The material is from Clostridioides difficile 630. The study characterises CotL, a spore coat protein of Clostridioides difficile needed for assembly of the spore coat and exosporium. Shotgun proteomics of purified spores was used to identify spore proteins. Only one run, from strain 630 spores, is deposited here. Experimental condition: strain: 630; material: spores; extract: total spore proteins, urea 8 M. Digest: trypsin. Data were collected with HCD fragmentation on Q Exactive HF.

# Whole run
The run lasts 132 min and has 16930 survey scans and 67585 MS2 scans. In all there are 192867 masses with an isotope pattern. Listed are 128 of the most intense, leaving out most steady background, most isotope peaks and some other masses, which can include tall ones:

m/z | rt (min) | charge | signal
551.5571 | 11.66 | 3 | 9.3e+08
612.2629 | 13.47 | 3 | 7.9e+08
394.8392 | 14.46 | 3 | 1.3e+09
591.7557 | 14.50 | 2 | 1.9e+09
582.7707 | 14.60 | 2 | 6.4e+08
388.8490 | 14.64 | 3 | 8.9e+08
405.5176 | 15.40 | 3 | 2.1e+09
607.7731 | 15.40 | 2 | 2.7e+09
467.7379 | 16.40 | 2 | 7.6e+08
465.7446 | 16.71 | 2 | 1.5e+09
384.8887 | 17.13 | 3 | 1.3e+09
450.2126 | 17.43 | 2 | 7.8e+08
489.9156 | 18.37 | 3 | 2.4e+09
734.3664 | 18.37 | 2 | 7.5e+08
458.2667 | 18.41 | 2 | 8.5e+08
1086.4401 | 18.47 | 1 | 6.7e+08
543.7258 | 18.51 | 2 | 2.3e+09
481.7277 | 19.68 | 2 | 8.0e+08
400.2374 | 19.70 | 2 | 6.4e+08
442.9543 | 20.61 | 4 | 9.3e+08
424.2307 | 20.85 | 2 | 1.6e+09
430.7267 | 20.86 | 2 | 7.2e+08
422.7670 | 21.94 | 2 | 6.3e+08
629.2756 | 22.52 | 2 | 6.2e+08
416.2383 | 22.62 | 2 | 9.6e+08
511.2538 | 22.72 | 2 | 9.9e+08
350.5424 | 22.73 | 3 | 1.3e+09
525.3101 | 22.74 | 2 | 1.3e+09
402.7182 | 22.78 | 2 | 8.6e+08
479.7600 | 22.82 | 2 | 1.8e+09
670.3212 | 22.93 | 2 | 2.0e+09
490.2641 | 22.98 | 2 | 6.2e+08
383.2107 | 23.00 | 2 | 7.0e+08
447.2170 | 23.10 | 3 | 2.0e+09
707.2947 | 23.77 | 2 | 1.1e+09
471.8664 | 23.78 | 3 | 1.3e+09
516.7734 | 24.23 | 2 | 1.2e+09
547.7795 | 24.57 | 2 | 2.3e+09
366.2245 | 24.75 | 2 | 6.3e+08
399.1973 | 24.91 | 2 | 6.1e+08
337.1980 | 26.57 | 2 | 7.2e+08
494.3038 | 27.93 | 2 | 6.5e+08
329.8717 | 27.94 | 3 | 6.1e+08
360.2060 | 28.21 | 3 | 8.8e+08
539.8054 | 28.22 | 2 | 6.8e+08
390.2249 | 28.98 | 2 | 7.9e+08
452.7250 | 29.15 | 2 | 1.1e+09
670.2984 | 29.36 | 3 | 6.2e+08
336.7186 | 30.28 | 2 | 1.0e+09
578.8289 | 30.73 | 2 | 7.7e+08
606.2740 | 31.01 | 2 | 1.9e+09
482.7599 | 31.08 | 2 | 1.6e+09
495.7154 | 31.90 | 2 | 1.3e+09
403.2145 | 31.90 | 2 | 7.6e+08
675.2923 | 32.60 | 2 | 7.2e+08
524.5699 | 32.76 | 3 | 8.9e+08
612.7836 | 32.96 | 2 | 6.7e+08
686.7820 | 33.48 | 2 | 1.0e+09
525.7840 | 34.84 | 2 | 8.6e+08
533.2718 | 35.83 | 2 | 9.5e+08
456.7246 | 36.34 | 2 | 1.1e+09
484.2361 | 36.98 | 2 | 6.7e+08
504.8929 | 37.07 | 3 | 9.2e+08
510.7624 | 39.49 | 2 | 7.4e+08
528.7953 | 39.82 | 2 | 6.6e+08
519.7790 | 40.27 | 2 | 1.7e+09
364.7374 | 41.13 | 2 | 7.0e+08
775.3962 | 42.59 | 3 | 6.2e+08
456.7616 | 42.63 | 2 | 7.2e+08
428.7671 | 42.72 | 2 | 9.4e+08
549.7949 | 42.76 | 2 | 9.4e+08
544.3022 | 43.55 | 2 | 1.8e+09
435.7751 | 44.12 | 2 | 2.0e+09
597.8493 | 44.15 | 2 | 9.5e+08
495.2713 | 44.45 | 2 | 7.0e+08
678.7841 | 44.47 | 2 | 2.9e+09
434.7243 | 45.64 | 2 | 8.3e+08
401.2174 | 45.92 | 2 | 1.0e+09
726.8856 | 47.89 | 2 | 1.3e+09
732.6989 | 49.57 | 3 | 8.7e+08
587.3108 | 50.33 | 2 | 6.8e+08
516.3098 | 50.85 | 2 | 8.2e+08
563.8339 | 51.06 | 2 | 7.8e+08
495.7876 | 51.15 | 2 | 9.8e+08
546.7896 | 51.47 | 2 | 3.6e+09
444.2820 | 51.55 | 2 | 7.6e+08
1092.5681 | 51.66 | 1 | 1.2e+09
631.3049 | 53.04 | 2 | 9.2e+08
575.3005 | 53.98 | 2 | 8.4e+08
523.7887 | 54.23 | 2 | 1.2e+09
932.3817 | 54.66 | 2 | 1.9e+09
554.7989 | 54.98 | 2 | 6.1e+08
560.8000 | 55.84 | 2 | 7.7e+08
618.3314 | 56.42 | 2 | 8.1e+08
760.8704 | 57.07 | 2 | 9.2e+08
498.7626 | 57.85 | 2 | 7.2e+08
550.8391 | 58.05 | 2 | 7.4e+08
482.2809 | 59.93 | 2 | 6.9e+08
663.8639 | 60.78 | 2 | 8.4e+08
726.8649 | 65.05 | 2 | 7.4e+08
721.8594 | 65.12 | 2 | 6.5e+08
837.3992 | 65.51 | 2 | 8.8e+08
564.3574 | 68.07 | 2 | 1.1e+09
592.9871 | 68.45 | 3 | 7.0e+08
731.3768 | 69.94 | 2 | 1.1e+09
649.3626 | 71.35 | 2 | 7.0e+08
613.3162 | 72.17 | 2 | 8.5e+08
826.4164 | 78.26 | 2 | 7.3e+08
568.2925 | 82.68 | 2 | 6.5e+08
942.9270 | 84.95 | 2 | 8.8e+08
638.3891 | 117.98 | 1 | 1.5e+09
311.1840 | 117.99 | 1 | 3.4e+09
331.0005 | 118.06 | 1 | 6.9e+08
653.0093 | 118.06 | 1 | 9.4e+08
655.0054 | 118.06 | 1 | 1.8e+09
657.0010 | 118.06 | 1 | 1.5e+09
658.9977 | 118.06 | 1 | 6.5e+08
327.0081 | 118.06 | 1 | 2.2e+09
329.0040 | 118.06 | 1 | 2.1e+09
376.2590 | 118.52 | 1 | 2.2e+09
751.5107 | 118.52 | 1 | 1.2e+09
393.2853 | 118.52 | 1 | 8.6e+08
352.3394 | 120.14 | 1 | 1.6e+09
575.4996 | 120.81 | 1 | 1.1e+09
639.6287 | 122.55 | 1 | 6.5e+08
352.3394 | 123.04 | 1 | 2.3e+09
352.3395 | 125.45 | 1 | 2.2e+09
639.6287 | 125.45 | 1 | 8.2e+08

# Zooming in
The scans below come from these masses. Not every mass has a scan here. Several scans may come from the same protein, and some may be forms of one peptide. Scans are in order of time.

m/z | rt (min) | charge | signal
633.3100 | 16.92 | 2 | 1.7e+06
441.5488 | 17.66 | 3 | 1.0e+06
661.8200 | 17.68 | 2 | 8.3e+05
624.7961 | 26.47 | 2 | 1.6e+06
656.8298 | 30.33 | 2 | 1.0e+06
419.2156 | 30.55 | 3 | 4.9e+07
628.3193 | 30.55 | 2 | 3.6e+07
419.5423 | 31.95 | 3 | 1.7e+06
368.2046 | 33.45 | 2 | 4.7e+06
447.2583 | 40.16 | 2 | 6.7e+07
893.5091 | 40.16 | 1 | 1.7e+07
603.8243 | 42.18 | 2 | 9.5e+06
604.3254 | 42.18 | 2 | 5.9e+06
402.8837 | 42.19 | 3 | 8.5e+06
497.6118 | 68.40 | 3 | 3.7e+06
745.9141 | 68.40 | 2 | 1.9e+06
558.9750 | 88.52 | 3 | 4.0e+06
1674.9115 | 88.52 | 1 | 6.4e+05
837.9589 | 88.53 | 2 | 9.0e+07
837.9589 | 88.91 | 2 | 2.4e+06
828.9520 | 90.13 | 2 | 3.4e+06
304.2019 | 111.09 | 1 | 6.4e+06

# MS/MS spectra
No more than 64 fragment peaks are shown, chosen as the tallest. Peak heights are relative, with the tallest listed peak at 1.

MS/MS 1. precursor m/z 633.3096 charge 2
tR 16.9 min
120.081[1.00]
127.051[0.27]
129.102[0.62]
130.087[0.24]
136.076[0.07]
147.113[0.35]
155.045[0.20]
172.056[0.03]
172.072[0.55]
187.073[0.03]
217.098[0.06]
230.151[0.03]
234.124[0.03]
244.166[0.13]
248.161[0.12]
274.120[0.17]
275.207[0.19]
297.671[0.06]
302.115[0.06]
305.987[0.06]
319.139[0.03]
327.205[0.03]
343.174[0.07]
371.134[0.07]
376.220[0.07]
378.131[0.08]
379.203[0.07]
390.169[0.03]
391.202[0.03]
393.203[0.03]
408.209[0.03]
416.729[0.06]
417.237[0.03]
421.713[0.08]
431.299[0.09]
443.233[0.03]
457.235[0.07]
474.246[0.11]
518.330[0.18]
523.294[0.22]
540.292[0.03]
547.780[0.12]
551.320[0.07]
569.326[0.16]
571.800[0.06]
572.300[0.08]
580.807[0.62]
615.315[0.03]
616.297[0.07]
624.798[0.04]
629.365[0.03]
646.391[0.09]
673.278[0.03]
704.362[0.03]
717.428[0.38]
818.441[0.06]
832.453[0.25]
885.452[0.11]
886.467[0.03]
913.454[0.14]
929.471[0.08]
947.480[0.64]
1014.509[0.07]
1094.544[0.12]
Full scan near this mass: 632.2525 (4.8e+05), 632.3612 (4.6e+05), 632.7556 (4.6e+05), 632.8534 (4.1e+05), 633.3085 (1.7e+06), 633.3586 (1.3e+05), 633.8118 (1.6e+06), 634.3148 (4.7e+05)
Assigned peaks: 147.113: y1, 275.207: y2, 431.299: y4, 518.330: y5, 646.391: y6, 717.428: y7, 832.453: y8, 416.729: y8 2+, 947.480: y9, 474.246: y9 2+, 1094.544: y10, 547.780: y10 2+, 172.072: b2, 319.139: b3, 129.102: y1-H2O, 130.087: y1-NH3, 629.365: y6-NH3, 408.209: y8-NH3 2+, 929.471: y9-H2O, 155.045: b2-NH3, 302.115: b3-NH3, 624.798: p-NH3 2+, 187.073: DA internal, 378.131: FDD internal, 120.081: Imm-F
Match: GNFDDAQSGVKK - 99%
Source protein: Threonine synthase (thrC, Q185Q9)

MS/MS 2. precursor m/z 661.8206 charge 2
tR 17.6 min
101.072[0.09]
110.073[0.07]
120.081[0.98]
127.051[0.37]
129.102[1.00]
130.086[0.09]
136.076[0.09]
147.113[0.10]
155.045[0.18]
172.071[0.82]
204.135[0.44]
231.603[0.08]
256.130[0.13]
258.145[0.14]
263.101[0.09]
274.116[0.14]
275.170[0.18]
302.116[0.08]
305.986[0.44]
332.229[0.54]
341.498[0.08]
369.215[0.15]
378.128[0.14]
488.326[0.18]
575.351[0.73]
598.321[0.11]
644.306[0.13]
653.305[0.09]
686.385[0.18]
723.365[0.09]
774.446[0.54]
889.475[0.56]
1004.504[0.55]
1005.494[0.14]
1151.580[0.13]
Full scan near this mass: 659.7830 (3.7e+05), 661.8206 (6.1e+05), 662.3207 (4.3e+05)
Compared with scan 1, this peptide measures about 57.02 Da heavier. Shared peaks include that scan's b2 and y1. Moved by the same mass: scan 1's y2 to 332.229, y4 to 488.326, y5 to 575.351, y7 to 774.446, y8 to 889.475.
Assigned peaks: 147.113: y1, 332.229: y2, 488.326: y4, 575.351: y5, 774.446: y7, 889.475: y8, 1004.504: y9, 1151.580: y10, 172.071: b2, 129.102: y1-H2O, 130.086: y1-NH3, 686.385: y6-NH3, 155.045: b2-NH3, 302.116: b3-NH3, 653.305: p-NH3 2+, 263.101: FD internal, 378.128: FDD internal, 101.072: Imm-Q, 120.081: Imm-F
Match: GNFDDAQSGVK[Carbamidomethyl]K - 75%
Source protein: Threonine synthase (thrC, Q185Q9), if the peptide is right

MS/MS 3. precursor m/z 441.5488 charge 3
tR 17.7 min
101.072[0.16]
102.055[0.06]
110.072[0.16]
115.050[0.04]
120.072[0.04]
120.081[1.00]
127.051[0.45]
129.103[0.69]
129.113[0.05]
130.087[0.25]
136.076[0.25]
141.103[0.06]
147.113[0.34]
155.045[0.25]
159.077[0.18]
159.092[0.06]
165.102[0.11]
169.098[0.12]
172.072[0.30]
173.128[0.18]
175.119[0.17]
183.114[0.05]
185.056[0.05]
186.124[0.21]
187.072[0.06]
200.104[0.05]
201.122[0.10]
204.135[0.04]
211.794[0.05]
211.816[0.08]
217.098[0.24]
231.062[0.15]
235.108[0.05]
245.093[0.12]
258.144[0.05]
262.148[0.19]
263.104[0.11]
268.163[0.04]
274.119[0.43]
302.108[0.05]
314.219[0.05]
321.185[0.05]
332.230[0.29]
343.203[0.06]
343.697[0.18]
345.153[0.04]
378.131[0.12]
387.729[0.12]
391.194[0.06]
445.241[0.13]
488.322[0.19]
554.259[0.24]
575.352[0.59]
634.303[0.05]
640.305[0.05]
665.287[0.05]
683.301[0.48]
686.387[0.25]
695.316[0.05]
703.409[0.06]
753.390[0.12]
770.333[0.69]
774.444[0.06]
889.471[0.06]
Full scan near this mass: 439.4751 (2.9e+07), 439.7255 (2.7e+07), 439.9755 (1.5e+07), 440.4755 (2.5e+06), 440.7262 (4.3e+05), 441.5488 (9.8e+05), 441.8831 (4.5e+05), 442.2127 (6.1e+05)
Relative to scan 1, this peptide measures about 57.02 Da heavier. The peaks in common include that scan's b2 and y1. Moved by the same mass: scan 1's y2 to 332.230, y4 to 488.322, y5 to 575.352, y6 to 703.409, y7 to 774.444.
Assigned peaks: 147.113: y1, 332.230: y2, 488.322: y4, 575.352: y5, 703.409: y6, 774.444: y7, 387.729: y7 2+, 889.471: y8, 445.241: y8 2+, 172.072: b2, 129.103: y1-H2O, 130.087: y1-NH3, 314.219: y2-H2O, 686.387: y6-NH3, 343.203: y6-H2O 2+, 343.697: y6-NH3 2+, 155.045: b2-NH3, 302.108: b3-NH3, 378.131: FDD internal, 101.072: Imm-Q, 120.081: Imm-F
Match: GNFDDAQSGVK[Carbamidomethyl]K - 75%
Source protein: Threonine synthase (thrC, Q185Q9), if the peptide is right

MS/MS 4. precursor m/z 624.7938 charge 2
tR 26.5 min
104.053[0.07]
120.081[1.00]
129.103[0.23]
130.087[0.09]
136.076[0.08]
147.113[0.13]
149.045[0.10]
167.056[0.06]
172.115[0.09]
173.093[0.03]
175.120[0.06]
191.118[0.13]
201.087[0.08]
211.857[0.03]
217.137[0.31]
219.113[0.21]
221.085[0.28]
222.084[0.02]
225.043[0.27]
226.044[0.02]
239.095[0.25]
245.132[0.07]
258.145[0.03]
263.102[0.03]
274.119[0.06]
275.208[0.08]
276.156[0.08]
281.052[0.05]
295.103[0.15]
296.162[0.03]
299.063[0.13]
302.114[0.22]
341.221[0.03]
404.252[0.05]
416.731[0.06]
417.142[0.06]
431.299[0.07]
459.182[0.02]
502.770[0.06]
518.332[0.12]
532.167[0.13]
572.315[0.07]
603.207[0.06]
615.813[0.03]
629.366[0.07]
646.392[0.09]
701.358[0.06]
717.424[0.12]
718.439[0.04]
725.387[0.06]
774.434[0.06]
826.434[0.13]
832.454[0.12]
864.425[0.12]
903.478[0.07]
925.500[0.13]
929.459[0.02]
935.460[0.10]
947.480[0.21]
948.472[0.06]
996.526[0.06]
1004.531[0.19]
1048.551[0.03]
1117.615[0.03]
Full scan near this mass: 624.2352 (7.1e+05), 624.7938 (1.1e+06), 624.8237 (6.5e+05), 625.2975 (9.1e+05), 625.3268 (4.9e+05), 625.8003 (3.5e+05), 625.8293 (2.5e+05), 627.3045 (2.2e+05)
Compared with scan 1, this peptide measures about 17.03 Da lighter. Shared peaks include that scan's y2, y4, y5, y6, y7, y8, y8 2+ and y9. Shifted by that mass: that scan's b3 to 302.114.
Assigned peaks: 147.113: y1, 275.208: y2, 431.299: y4, 518.332: y5, 646.392: y6, 717.424: y7, 832.454: y8, 416.731: y8 2+, 947.480: y9, 302.114: b3, 417.142: b4, 532.167: b5, 603.207: b6, 129.103: y1-H2O, 130.087: y1-NH3, 629.366: y6-NH3, 929.459: y9-H2O, 274.119: a3, 120.081: Imm-F
Match: GN[Ammonia-loss]FDDAQSGVKK - 70%
Source protein: Threonine synthase (thrC, Q185Q9), if the peptide is right

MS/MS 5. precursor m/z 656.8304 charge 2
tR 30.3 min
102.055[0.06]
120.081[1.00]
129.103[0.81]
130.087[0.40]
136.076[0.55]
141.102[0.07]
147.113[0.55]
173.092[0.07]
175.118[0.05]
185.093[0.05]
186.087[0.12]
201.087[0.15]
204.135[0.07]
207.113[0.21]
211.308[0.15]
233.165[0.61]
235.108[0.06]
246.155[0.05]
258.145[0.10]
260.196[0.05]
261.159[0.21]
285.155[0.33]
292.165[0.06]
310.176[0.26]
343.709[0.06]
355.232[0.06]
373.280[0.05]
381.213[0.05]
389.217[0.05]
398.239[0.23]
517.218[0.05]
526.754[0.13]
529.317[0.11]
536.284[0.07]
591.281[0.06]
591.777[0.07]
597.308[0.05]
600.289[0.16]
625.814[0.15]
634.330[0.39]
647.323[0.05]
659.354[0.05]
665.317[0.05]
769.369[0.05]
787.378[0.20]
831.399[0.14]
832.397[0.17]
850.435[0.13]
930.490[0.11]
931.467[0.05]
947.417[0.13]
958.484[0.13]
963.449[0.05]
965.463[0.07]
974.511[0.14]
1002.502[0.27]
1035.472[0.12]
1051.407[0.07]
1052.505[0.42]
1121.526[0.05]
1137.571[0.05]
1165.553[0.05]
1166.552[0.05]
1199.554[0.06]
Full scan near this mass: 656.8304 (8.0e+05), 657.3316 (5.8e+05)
Assigned peaks: 147.113: y1, 389.217: y3, 536.284: y4, 665.317: y5, 850.435: y6, 965.463: y7, 1052.505: y8, 526.754: y8 2+, 1199.554: y9, 600.289: y9 2+, 261.159: b2, 1166.552: b9, 129.103: y1-H2O, 130.087: y1-NH3, 258.145: y2-NH3, 647.323: y5-H2O, 1035.472: y8-NH3, 591.281: y9-H2O 2+, 591.777: y9-NH3 2+, 233.165: a2, 207.113: FS-CO internal, 235.108: FS internal, 102.055: Imm-E, 120.081: Imm-F
Match: IFSDK[Carbamidomethyl]EFNQK - 75%
Source protein: Threonine synthase (thrC, Q185Q9), if the peptide is right

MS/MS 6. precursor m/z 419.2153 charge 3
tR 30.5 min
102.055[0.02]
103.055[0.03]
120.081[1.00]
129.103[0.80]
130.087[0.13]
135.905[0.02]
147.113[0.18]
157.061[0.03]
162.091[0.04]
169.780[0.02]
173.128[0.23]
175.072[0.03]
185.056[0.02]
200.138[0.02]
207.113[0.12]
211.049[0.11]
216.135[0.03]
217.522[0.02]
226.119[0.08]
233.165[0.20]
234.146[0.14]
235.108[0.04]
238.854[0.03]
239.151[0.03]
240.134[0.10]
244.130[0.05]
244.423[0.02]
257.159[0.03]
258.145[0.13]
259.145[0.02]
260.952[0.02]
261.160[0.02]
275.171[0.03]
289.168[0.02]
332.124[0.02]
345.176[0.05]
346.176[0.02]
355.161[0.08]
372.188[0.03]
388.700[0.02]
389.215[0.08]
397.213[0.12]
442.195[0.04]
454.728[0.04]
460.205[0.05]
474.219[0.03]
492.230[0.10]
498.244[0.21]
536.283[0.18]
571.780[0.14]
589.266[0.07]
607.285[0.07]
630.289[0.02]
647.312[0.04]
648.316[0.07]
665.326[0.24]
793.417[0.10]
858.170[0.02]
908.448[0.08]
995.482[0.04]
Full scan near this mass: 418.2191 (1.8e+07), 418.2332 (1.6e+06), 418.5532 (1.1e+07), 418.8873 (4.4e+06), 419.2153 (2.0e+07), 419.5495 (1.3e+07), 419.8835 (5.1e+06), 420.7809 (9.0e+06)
Assigned peaks: 147.113: y1, 275.171: y2, 389.215: y3, 536.283: y4, 665.326: y5, 793.417: y6, 397.213: y6 2+, 908.448: y7, 454.728: y7 2+, 995.482: y8, 498.244: y8 2+, 571.780: y9 2+, 261.160: b2, 129.103: y1-H2O, 130.087: y1-NH3, 257.159: y2-H2O, 258.145: y2-NH3, 372.188: y3-NH3, 647.312: y5-H2O, 388.700: y6-NH3 2+, 233.165: a2, 207.113: FS-CO internal, 216.135: DK-CO internal, 235.108: FS internal, 244.130: DK internal, 460.205: SDKE internal, 102.055: Imm-E, 120.081: Imm-F
Match: IFSDKEFNQK - 99%
Source protein: Threonine synthase (thrC, Q185Q9)

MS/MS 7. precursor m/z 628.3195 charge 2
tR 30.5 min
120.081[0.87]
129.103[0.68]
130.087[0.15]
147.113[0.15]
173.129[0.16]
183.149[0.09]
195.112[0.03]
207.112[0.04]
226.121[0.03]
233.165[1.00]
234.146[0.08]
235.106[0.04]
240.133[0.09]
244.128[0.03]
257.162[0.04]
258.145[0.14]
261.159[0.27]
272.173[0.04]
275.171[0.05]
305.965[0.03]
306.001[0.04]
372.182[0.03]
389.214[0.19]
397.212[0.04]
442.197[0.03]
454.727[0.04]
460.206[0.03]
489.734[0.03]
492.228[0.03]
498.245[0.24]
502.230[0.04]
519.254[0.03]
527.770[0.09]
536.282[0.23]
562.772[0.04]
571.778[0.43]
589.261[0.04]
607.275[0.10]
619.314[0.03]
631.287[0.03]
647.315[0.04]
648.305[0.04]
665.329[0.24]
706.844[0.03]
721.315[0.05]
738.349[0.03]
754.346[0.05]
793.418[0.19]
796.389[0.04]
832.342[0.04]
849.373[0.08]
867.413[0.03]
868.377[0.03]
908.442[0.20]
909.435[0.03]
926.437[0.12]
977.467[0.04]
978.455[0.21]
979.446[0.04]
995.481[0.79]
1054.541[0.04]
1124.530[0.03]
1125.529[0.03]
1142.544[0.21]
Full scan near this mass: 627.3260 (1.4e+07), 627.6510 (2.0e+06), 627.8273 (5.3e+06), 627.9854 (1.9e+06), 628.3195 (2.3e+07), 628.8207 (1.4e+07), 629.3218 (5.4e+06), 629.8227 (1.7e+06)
Same neutral mass as scan 6, in a different charge state and at about the same time. Recurring here: scan 6's y5, y6, y6 2+, y7, y7 2+, y8, y8 2+ and y9 2+.
Assigned peaks: 147.113: y1, 275.171: y2, 389.214: y3, 536.282: y4, 665.329: y5, 793.418: y6, 397.212: y6 2+, 908.442: y7, 454.727: y7 2+, 995.481: y8, 498.245: y8 2+, 1142.544: y9, 571.778: y9 2+, 261.159: b2, 867.413: b7, 129.103: y1-H2O, 130.087: y1-NH3, 257.162: y2-H2O, 258.145: y2-NH3, 372.182: y3-NH3, 519.254: y4-NH3, 647.315: y5-H2O, 648.305: y5-NH3, 977.467: y8-H2O, 978.455: y8-NH3, 489.734: y8-NH3 2+, 1124.530: y9-H2O, 1125.529: y9-NH3, 562.772: y9-H2O 2+, 233.165: a2, 619.314: p-H2O 2+, 207.112: FS-CO internal, 235.106: FS internal, 244.128: DK internal, 460.206: SDKE internal, 120.081: Imm-F
Match: IFSDKEFNQK - 99%
Source protein: Threonine synthase (thrC, Q185Q9)

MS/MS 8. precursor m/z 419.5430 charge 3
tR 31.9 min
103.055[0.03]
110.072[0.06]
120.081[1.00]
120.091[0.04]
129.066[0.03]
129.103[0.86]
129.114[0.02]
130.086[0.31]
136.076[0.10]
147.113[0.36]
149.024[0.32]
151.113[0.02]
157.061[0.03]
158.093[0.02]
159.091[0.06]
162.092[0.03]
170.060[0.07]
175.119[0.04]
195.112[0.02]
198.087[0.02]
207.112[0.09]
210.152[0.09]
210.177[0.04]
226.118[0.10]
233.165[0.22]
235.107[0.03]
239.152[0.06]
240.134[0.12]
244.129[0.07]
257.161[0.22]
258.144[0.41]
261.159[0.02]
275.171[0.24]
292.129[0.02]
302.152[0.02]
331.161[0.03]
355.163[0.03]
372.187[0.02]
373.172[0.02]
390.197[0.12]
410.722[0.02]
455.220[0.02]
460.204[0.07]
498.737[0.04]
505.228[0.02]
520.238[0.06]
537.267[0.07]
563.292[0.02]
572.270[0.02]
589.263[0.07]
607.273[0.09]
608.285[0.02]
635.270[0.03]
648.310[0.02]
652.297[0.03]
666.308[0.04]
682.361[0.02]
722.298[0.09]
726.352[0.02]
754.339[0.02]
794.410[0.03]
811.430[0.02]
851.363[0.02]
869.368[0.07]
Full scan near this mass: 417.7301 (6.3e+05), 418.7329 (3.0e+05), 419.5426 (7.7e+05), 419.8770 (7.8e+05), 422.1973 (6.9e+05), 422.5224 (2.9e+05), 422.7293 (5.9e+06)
Against scan 7, the neutral mass is about 0.98 Da heavier. The peaks in common include that scan's b2, y1 and y2. Moved by the same mass, divided by the ion's charge: scan 7's y3 to 390.197, y4 to 537.267, y5 to 666.308, y6 to 794.410, y7 2+ to 455.220.
Assigned peaks: 147.113: y1, 275.171: y2, 390.197: y3, 537.267: y4, 666.308: y5, 794.410: y6, 455.220: y7 2+, 498.737: y8 2+, 572.270: y9 2+, 261.159: b2, 129.103: y1-H2O, 130.086: y1-NH3, 257.161: y2-H2O, 258.144: y2-NH3, 372.187: y3-H2O, 373.172: y3-NH3, 520.238: y4-NH3, 233.165: a2, 207.112: FS-CO internal, 235.107: FS internal, 244.129: DK internal, 331.161: SDK internal, 460.204: SDKE internal, 120.081: Imm-F
Match: IFSDKEFN[Deamidated]QK - 99%
Source protein: Threonine synthase (thrC, Q185Q9)

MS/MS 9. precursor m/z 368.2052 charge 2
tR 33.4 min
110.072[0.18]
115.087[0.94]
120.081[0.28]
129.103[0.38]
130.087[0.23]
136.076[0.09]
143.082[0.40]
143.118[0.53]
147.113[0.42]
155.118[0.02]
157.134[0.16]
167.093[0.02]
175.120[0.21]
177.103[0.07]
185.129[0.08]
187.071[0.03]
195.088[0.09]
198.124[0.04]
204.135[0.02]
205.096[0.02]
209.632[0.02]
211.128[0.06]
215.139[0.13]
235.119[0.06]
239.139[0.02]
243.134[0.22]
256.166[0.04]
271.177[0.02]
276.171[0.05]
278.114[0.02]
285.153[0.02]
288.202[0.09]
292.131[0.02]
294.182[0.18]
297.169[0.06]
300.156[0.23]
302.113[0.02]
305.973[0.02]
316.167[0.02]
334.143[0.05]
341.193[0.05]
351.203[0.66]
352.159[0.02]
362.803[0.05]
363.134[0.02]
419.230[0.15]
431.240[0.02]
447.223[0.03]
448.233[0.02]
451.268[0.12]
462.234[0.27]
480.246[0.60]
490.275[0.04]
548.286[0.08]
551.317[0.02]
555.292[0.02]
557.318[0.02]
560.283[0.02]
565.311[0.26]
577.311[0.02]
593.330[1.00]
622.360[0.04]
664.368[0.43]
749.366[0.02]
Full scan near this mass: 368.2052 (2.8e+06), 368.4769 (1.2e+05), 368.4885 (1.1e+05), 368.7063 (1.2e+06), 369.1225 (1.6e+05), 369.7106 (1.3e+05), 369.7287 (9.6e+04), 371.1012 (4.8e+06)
Assigned peaks: 147.113: y1, 294.182: y2, 351.203: y3, 480.246: y4, 593.330: y5, 297.169: y5 2+, 664.368: y6, 143.082: b2, 256.166: b3, 129.103: y1-H2O, 130.087: y1-NH3, 276.171: y2-H2O, 462.234: y4-H2O, 115.087: a2, 157.134: AL-CO internal, 177.103: GF-CO internal, 185.129: AL internal, 187.071: EG internal, 205.096: GF internal, 215.139: LE-CO internal, 243.134: LE internal, 300.156: LEG internal, 334.143: EGF internal, 447.223: LEGF internal, 120.081: Imm-F
Match: AALEGFK - 99%
Source protein: Threonine synthase (thrC, Q185Q9)

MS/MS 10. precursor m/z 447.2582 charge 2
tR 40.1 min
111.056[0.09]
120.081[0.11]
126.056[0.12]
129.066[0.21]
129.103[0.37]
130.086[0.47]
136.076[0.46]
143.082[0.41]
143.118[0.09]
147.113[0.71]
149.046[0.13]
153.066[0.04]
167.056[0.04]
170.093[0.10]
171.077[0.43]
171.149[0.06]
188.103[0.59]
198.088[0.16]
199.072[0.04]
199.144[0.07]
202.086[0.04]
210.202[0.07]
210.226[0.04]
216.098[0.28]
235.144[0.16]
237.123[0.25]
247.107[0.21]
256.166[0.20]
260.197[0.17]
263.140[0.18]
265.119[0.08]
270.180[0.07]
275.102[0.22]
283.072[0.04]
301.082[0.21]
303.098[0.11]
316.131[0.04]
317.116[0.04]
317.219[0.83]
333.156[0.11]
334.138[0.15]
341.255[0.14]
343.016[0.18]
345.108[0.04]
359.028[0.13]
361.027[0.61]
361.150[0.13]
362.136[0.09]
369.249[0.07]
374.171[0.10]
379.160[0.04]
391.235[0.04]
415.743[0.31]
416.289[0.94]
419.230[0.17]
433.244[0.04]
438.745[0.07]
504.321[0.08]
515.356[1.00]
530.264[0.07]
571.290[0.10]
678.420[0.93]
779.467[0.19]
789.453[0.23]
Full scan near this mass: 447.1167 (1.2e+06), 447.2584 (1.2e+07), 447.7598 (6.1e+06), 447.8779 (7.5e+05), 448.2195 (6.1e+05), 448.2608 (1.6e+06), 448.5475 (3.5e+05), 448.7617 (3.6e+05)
Assigned peaks: 147.113: y1, 260.197: y2, 317.219: y3, 416.289: y4, 515.356: y5, 678.420: y6, 779.467: y7, 216.098: b2, 379.160: b3, 129.103: y1-H2O, 130.086: y1-NH3, 198.088: b2-H2O, 199.072: b2-NH3, 361.150: b3-H2O, 362.136: b3-NH3, 188.103: a2, 438.745: p-NH3 2+, 171.149: VV-CO internal, 199.144: VV internal, 235.144: YV-CO internal, 237.123: TY-CO internal, 247.107: TY-H2O internal, 256.166: VVG internal, 263.140: YV internal, 265.119: TY internal, 270.180: VGI internal, 369.249: VVGI internal, 419.230: YVVG internal, 136.076: Imm-Y
Match: NTYVVGIK - 99%
Source protein: Threonine synthase (thrC, Q185Q9)

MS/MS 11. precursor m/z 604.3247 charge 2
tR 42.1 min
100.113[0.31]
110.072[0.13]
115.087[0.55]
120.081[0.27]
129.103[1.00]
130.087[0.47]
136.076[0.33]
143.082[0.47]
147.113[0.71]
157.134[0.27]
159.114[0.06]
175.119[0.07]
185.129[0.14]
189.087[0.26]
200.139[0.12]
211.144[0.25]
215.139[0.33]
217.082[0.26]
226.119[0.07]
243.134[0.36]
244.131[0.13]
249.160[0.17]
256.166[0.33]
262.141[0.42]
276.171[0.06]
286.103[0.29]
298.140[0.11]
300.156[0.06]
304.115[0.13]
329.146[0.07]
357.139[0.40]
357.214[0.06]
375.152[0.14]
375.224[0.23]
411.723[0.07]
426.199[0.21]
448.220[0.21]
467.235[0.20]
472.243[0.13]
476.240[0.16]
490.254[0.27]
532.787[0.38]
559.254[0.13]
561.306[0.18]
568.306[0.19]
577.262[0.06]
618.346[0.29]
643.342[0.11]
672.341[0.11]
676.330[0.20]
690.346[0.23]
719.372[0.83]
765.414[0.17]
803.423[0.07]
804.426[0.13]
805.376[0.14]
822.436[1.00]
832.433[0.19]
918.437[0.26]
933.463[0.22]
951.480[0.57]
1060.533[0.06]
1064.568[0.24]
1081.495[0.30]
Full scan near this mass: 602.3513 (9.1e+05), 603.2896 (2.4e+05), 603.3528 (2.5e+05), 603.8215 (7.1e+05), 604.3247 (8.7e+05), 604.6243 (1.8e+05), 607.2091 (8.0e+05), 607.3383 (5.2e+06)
Assigned peaks: 147.113: y1, 262.141: y2, 375.224: y3, 490.254: y4, 618.346: y5, 765.414: y6, 822.436: y7, 411.723: y7 2+, 951.480: y8, 476.240: y8 2+, 1064.568: y9, 532.787: y9 2+, 568.306: y10 2+, 143.082: b2, 256.166: b3, 832.433: b8, 1060.533: b10, 129.103: y1-H2O, 130.087: y1-NH3, 244.131: y2-H2O, 357.214: y3-H2O, 472.243: y4-H2O, 804.426: y7-H2O, 933.463: y8-H2O, 467.235: y8-H2O 2+, 115.087: a2, 157.134: AL-CO internal, 185.129: AL internal, 215.139: LE-CO internal, 243.134: LE internal, 276.171: FK internal, 300.156: LEG internal, 448.220: GFKD internal, 120.081: Imm-F
Match: AALEGFKDIDK with an M+1 precursor - 99%
Source protein: Threonine synthase (thrC, Q185Q9)

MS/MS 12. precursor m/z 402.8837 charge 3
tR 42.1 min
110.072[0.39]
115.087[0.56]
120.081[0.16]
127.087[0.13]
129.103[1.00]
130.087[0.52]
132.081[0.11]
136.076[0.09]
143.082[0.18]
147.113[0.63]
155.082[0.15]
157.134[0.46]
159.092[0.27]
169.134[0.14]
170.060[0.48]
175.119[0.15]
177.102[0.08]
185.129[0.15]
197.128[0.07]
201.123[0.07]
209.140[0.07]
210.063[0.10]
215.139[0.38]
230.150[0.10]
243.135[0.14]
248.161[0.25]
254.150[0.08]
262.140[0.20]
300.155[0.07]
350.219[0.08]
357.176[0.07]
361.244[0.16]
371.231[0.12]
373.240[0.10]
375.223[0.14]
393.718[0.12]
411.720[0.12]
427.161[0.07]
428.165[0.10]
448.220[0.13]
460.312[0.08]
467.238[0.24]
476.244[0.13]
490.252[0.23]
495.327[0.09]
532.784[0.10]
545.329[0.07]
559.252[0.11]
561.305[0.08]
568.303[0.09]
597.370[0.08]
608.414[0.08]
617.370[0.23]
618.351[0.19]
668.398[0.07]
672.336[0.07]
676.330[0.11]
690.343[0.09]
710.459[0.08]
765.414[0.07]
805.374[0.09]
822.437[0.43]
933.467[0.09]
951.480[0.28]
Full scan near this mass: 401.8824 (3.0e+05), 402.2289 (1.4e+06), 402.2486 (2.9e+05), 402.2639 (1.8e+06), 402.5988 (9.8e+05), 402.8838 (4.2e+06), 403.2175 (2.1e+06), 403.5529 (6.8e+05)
Compared with scan 9, this peptide measures about 471.23 Da heavier. The peaks in common include that scan's b2 and y1. Shifted by that mass, divided by the ion's charge: that scan's y2 to 765.414 (y6 here), y3 to 822.437 (y7 here), y4 to 951.480 (y8 here), y5 2+ to 532.784 (y9 2+ here).
Assigned peaks: 147.113: y1, 262.140: y2, 375.223: y3, 490.252: y4, 618.351: y5, 765.414: y6, 822.437: y7, 411.720: y7 2+, 951.480: y8, 476.244: y8 2+, 532.784: y9 2+, 568.303: y10 2+, 143.082: b2, 129.103: y1-H2O, 130.087: y1-NH3, 933.467: y8-H2O, 467.238: y8-H2O 2+, 115.087: a2, 300.155: LEG internal, 448.220: GFKD internal, 120.081: Imm-F
Match: AALEGFKDIDK - 99%
Source protein: Threonine synthase (thrC, Q185Q9)

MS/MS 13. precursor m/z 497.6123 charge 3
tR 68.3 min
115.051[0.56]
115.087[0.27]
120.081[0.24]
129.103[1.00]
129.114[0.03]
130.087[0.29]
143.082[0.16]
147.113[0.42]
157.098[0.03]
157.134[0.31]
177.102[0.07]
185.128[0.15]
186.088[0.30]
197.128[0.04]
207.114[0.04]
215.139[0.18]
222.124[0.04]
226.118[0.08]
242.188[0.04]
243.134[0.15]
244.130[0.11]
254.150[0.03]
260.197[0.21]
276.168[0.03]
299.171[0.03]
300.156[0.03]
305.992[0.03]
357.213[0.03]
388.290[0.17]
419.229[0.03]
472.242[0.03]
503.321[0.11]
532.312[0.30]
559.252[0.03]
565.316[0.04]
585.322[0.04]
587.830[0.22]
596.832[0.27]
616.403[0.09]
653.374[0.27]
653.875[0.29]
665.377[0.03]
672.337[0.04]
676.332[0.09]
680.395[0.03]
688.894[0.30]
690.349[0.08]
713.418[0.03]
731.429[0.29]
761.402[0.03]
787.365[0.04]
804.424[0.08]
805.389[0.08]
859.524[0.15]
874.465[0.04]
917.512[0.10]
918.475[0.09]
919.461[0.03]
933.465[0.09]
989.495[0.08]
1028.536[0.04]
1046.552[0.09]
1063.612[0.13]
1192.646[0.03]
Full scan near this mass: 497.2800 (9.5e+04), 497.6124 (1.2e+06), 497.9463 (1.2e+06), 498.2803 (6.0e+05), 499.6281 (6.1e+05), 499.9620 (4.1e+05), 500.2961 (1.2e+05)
Assigned peaks: 147.113: y1, 260.197: y2, 388.290: y3, 503.321: y4, 616.403: y5, 731.429: y6, 859.524: y7, 1063.612: y9, 532.312: y9 2+, 596.832: y10 2+, 653.374: y11 2+, 688.894: y12 2+, 115.051: b1, 186.088: b2, 299.171: b3, 129.103: y1-H2O, 130.087: y1-NH3, 242.188: y2-H2O, 713.418: y6-H2O, 357.213: y6-H2O 2+, 587.830: y10-H2O 2+, 157.134: AL-CO internal, 185.128: AL internal, 215.139: LE-CO internal, 243.134: LE internal, 244.130: KD internal, 300.156: LEG internal, 472.242: KDID internal, 120.081: Imm-F, 653.875: y11 2+ iso1
Match: [Carbamyl]-AALEGFKDIDKIK - 90%
Source protein: Threonine synthase (thrC, Q185Q9)

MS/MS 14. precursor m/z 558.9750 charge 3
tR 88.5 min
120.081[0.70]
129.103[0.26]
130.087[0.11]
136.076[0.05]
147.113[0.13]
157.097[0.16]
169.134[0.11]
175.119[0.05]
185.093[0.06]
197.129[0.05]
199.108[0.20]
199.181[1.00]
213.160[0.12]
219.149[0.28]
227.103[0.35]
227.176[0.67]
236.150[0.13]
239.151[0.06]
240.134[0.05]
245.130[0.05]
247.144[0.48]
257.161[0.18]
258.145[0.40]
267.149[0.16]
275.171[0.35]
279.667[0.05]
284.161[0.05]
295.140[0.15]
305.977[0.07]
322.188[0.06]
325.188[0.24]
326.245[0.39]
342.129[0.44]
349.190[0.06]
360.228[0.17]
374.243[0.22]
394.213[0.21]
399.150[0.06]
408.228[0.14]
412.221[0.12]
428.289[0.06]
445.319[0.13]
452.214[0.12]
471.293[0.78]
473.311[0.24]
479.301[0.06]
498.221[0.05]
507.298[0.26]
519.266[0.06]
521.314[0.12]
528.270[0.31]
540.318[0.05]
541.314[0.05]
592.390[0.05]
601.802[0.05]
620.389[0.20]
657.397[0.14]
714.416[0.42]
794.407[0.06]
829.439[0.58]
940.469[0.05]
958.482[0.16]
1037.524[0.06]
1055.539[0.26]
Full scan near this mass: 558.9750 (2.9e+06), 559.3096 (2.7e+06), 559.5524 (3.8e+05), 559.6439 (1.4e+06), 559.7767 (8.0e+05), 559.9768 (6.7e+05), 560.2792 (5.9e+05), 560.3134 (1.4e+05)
Assigned peaks: 147.113: y1, 275.171: y2, 374.243: y3, 471.293: y4, 236.150: y4 2+, 279.667: y5 2+, 657.397: y6, 714.416: y7, 829.439: y8, 958.482: y9, 1055.539: y10, 528.270: y10 2+, 601.802: y11 2+, 227.176: b2, 326.245: b3, 473.311: b4, 620.389: b5, 129.103: y1-H2O, 130.087: y1-NH3, 257.161: y2-H2O, 258.145: y2-NH3, 540.318: y5-H2O, 940.469: y9-H2O, 1037.524: y10-H2O, 519.266: y10-H2O 2+, 199.181: a2, 445.319: a4, 592.390: a5, 157.097: GV internal, 169.134: PV-CO internal, 185.093: SP internal, 197.129: PV internal, 199.108: PE-CO internal, 213.160: IV internal, 219.149: VF-CO internal, 227.103: PE internal, 245.130: FP internal, 247.144: VF internal, 284.161: VSP internal, 325.188: PVQ internal, 342.129: PED internal, 360.228: IVF internal, 394.213: VFF internal, 399.150: PEDG internal, 412.221: SPVQ internal, 498.221: PEDGV internal, 507.298: IVFF internal, 120.081: Imm-F
Match: IIVFFPEDGVSPVQK - 99%
Source protein: Threonine synthase (thrC, Q185Q9)

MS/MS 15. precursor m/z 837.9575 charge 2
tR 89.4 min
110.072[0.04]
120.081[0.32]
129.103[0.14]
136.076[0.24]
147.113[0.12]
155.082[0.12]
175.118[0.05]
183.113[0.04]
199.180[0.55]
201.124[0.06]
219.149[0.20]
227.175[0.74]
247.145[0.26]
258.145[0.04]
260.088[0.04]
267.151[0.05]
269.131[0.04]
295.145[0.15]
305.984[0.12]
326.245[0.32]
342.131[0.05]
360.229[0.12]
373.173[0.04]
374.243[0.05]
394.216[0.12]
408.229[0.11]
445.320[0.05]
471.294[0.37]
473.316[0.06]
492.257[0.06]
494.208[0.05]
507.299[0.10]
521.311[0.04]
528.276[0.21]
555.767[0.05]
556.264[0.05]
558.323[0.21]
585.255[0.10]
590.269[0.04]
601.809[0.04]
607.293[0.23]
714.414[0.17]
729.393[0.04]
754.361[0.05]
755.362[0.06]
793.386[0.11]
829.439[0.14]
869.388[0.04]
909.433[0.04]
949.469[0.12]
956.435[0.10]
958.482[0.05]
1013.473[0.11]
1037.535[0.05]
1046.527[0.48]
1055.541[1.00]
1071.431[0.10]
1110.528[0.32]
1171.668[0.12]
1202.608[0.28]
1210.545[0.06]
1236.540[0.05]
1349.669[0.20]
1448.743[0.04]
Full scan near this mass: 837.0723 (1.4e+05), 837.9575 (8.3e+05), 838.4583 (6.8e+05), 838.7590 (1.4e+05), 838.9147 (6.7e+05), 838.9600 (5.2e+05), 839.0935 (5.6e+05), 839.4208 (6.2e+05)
Same neutral mass as scan 14, at another charge. The peaks in common include that scan's y3, y4, y7, y8, y9, y10, y10 2+ and y11 2+.
Assigned peaks: 147.113: y1, 374.243: y3, 471.294: y4, 558.323: y5, 714.414: y7, 829.439: y8, 958.482: y9, 1055.541: y10, 528.276: y10 2+, 1202.608: y11, 601.809: y11 2+, 1349.669: y12, 1448.743: y13, 227.175: b2, 326.245: b3, 473.316: b4, 129.103: y1-H2O, 258.145: y2-NH3, 1037.535: y10-H2O, 199.180: a2, 445.320: a4, 219.149: VF-CO internal, 247.145: VF internal, 267.151: FF-CO internal, 295.145: FF internal, 342.131: PED internal, 360.229: IVF internal, 394.216: VFF internal, 507.299: IVFF internal, 585.255: PEDGVS internal, 120.081: Imm-F
Match: IIVFFPEDGVSPVQK - 99%
Source protein: Threonine synthase (thrC, Q185Q9)

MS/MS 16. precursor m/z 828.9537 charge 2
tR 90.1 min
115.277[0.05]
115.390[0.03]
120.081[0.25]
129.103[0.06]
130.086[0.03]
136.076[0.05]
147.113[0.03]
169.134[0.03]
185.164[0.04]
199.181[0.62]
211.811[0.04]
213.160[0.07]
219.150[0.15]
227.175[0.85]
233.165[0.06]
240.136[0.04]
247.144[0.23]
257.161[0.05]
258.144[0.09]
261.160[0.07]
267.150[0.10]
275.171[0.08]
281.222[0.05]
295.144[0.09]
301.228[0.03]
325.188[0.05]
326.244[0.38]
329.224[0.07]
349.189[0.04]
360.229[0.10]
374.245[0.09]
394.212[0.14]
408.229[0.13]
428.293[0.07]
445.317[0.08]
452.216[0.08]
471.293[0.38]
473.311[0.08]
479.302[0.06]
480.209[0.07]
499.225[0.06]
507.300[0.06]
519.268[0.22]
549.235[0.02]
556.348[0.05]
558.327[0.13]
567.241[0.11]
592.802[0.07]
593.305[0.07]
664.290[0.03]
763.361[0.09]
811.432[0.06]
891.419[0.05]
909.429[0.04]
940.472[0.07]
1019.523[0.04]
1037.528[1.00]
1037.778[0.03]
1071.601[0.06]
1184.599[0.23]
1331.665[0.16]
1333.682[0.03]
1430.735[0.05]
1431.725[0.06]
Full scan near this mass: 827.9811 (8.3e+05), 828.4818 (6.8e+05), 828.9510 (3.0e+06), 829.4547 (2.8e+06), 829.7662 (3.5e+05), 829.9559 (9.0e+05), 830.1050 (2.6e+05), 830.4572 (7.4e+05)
Compared with scan 15, this peptide measures about 18.01 Da lighter. Shared peaks include that scan's b2, b3, b4, y1, y3, y4 and y5. Moved by the same mass, divided by the ion's charge: scan 15's y8 to 811.432, y9 to 940.472, y10 to 1037.528, y10 2+ to 519.268, y11 to 1184.599.
Assigned peaks: 147.113: y1, 275.171: y2, 374.245: y3, 471.293: y4, 558.327: y5, 811.432: y8, 940.472: y9, 1037.528: y10, 519.268: y10 2+, 1184.599: y11, 592.802: y11 2+, 1331.665: y12, 1430.735: y13, 227.175: b2, 326.244: b3, 473.311: b4, 129.103: y1-H2O, 130.086: y1-NH3, 257.161: y2-H2O, 258.144: y2-NH3, 1019.523: y10-H2O, 199.181: a2, 445.317: a4, 185.164: IV-CO internal, 213.160: IV internal, 219.150: VF-CO internal, 247.144: VF internal, 267.150: FF-CO internal, 295.144: FF internal, 325.188: PVQ internal, 360.229: IVF internal, 394.212: VFF internal, 480.209: PED[Dehydrated]GV internal, 507.300: IVFF internal, 567.241: PED[Dehydrated]GVS internal, 120.081: Imm-F, 593.305: y11 2+ iso1
Match: IIVFFPED[Dehydrated]GVSPVQK - 85%
Source protein: Threonine synthase (thrC, Q185Q9)

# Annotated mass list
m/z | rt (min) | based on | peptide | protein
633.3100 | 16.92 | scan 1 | GNFDDAQSGVKK | thrC
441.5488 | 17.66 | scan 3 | GNFDDAQSGVK[Carbamidomethyl]K (uncertain) | thrC, if the peptide is right
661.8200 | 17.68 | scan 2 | GNFDDAQSGVK[Carbamidomethyl]K (uncertain) | thrC, if the peptide is right
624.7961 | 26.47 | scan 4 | GN[Ammonia-loss]FDDAQSGVKK (uncertain) | thrC, if the peptide is right
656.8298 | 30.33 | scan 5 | IFSDK[Carbamidomethyl]EFNQK (uncertain) | thrC, if the peptide is right
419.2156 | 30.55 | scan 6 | IFSDKEFNQK | thrC
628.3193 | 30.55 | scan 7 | IFSDKEFNQK | thrC
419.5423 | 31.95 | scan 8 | IFSDKEFN[Deamidated]QK | thrC
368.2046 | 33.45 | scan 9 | AALEGFK | thrC
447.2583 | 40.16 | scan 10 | NTYVVGIK | thrC
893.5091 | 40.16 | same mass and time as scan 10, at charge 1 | NTYVVGIK | thrC
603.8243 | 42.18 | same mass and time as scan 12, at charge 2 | AALEGFKDIDK | thrC
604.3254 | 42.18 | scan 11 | AALEGFKDIDK with an M+1 precursor | thrC
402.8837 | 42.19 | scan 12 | AALEGFKDIDK | thrC
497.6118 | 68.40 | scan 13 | [Carbamyl]-AALEGFKDIDKIK | thrC
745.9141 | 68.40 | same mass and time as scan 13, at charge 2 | [Carbamyl]-AALEGFKDIDKIK | thrC
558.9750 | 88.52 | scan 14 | IIVFFPEDGVSPVQK | thrC
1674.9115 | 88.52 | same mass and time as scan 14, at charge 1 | IIVFFPEDGVSPVQK | thrC
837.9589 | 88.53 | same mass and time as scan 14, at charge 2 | IIVFFPEDGVSPVQK | thrC
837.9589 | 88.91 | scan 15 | IIVFFPEDGVSPVQK | thrC
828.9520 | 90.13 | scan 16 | IIVFFPED[Dehydrated]GVSPVQK | thrC
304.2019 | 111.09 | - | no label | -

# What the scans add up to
- Scans 1, 6, 7, 8, 9, 10, 11, 12, 13, 14, 15 and 16: 7 peptides of Threonine synthase (thrC, Q185Q9). These scans cover residues 147-174 and 184-213 of its 493 residues. Scans 2, 3, 4 and 5 may belong here too.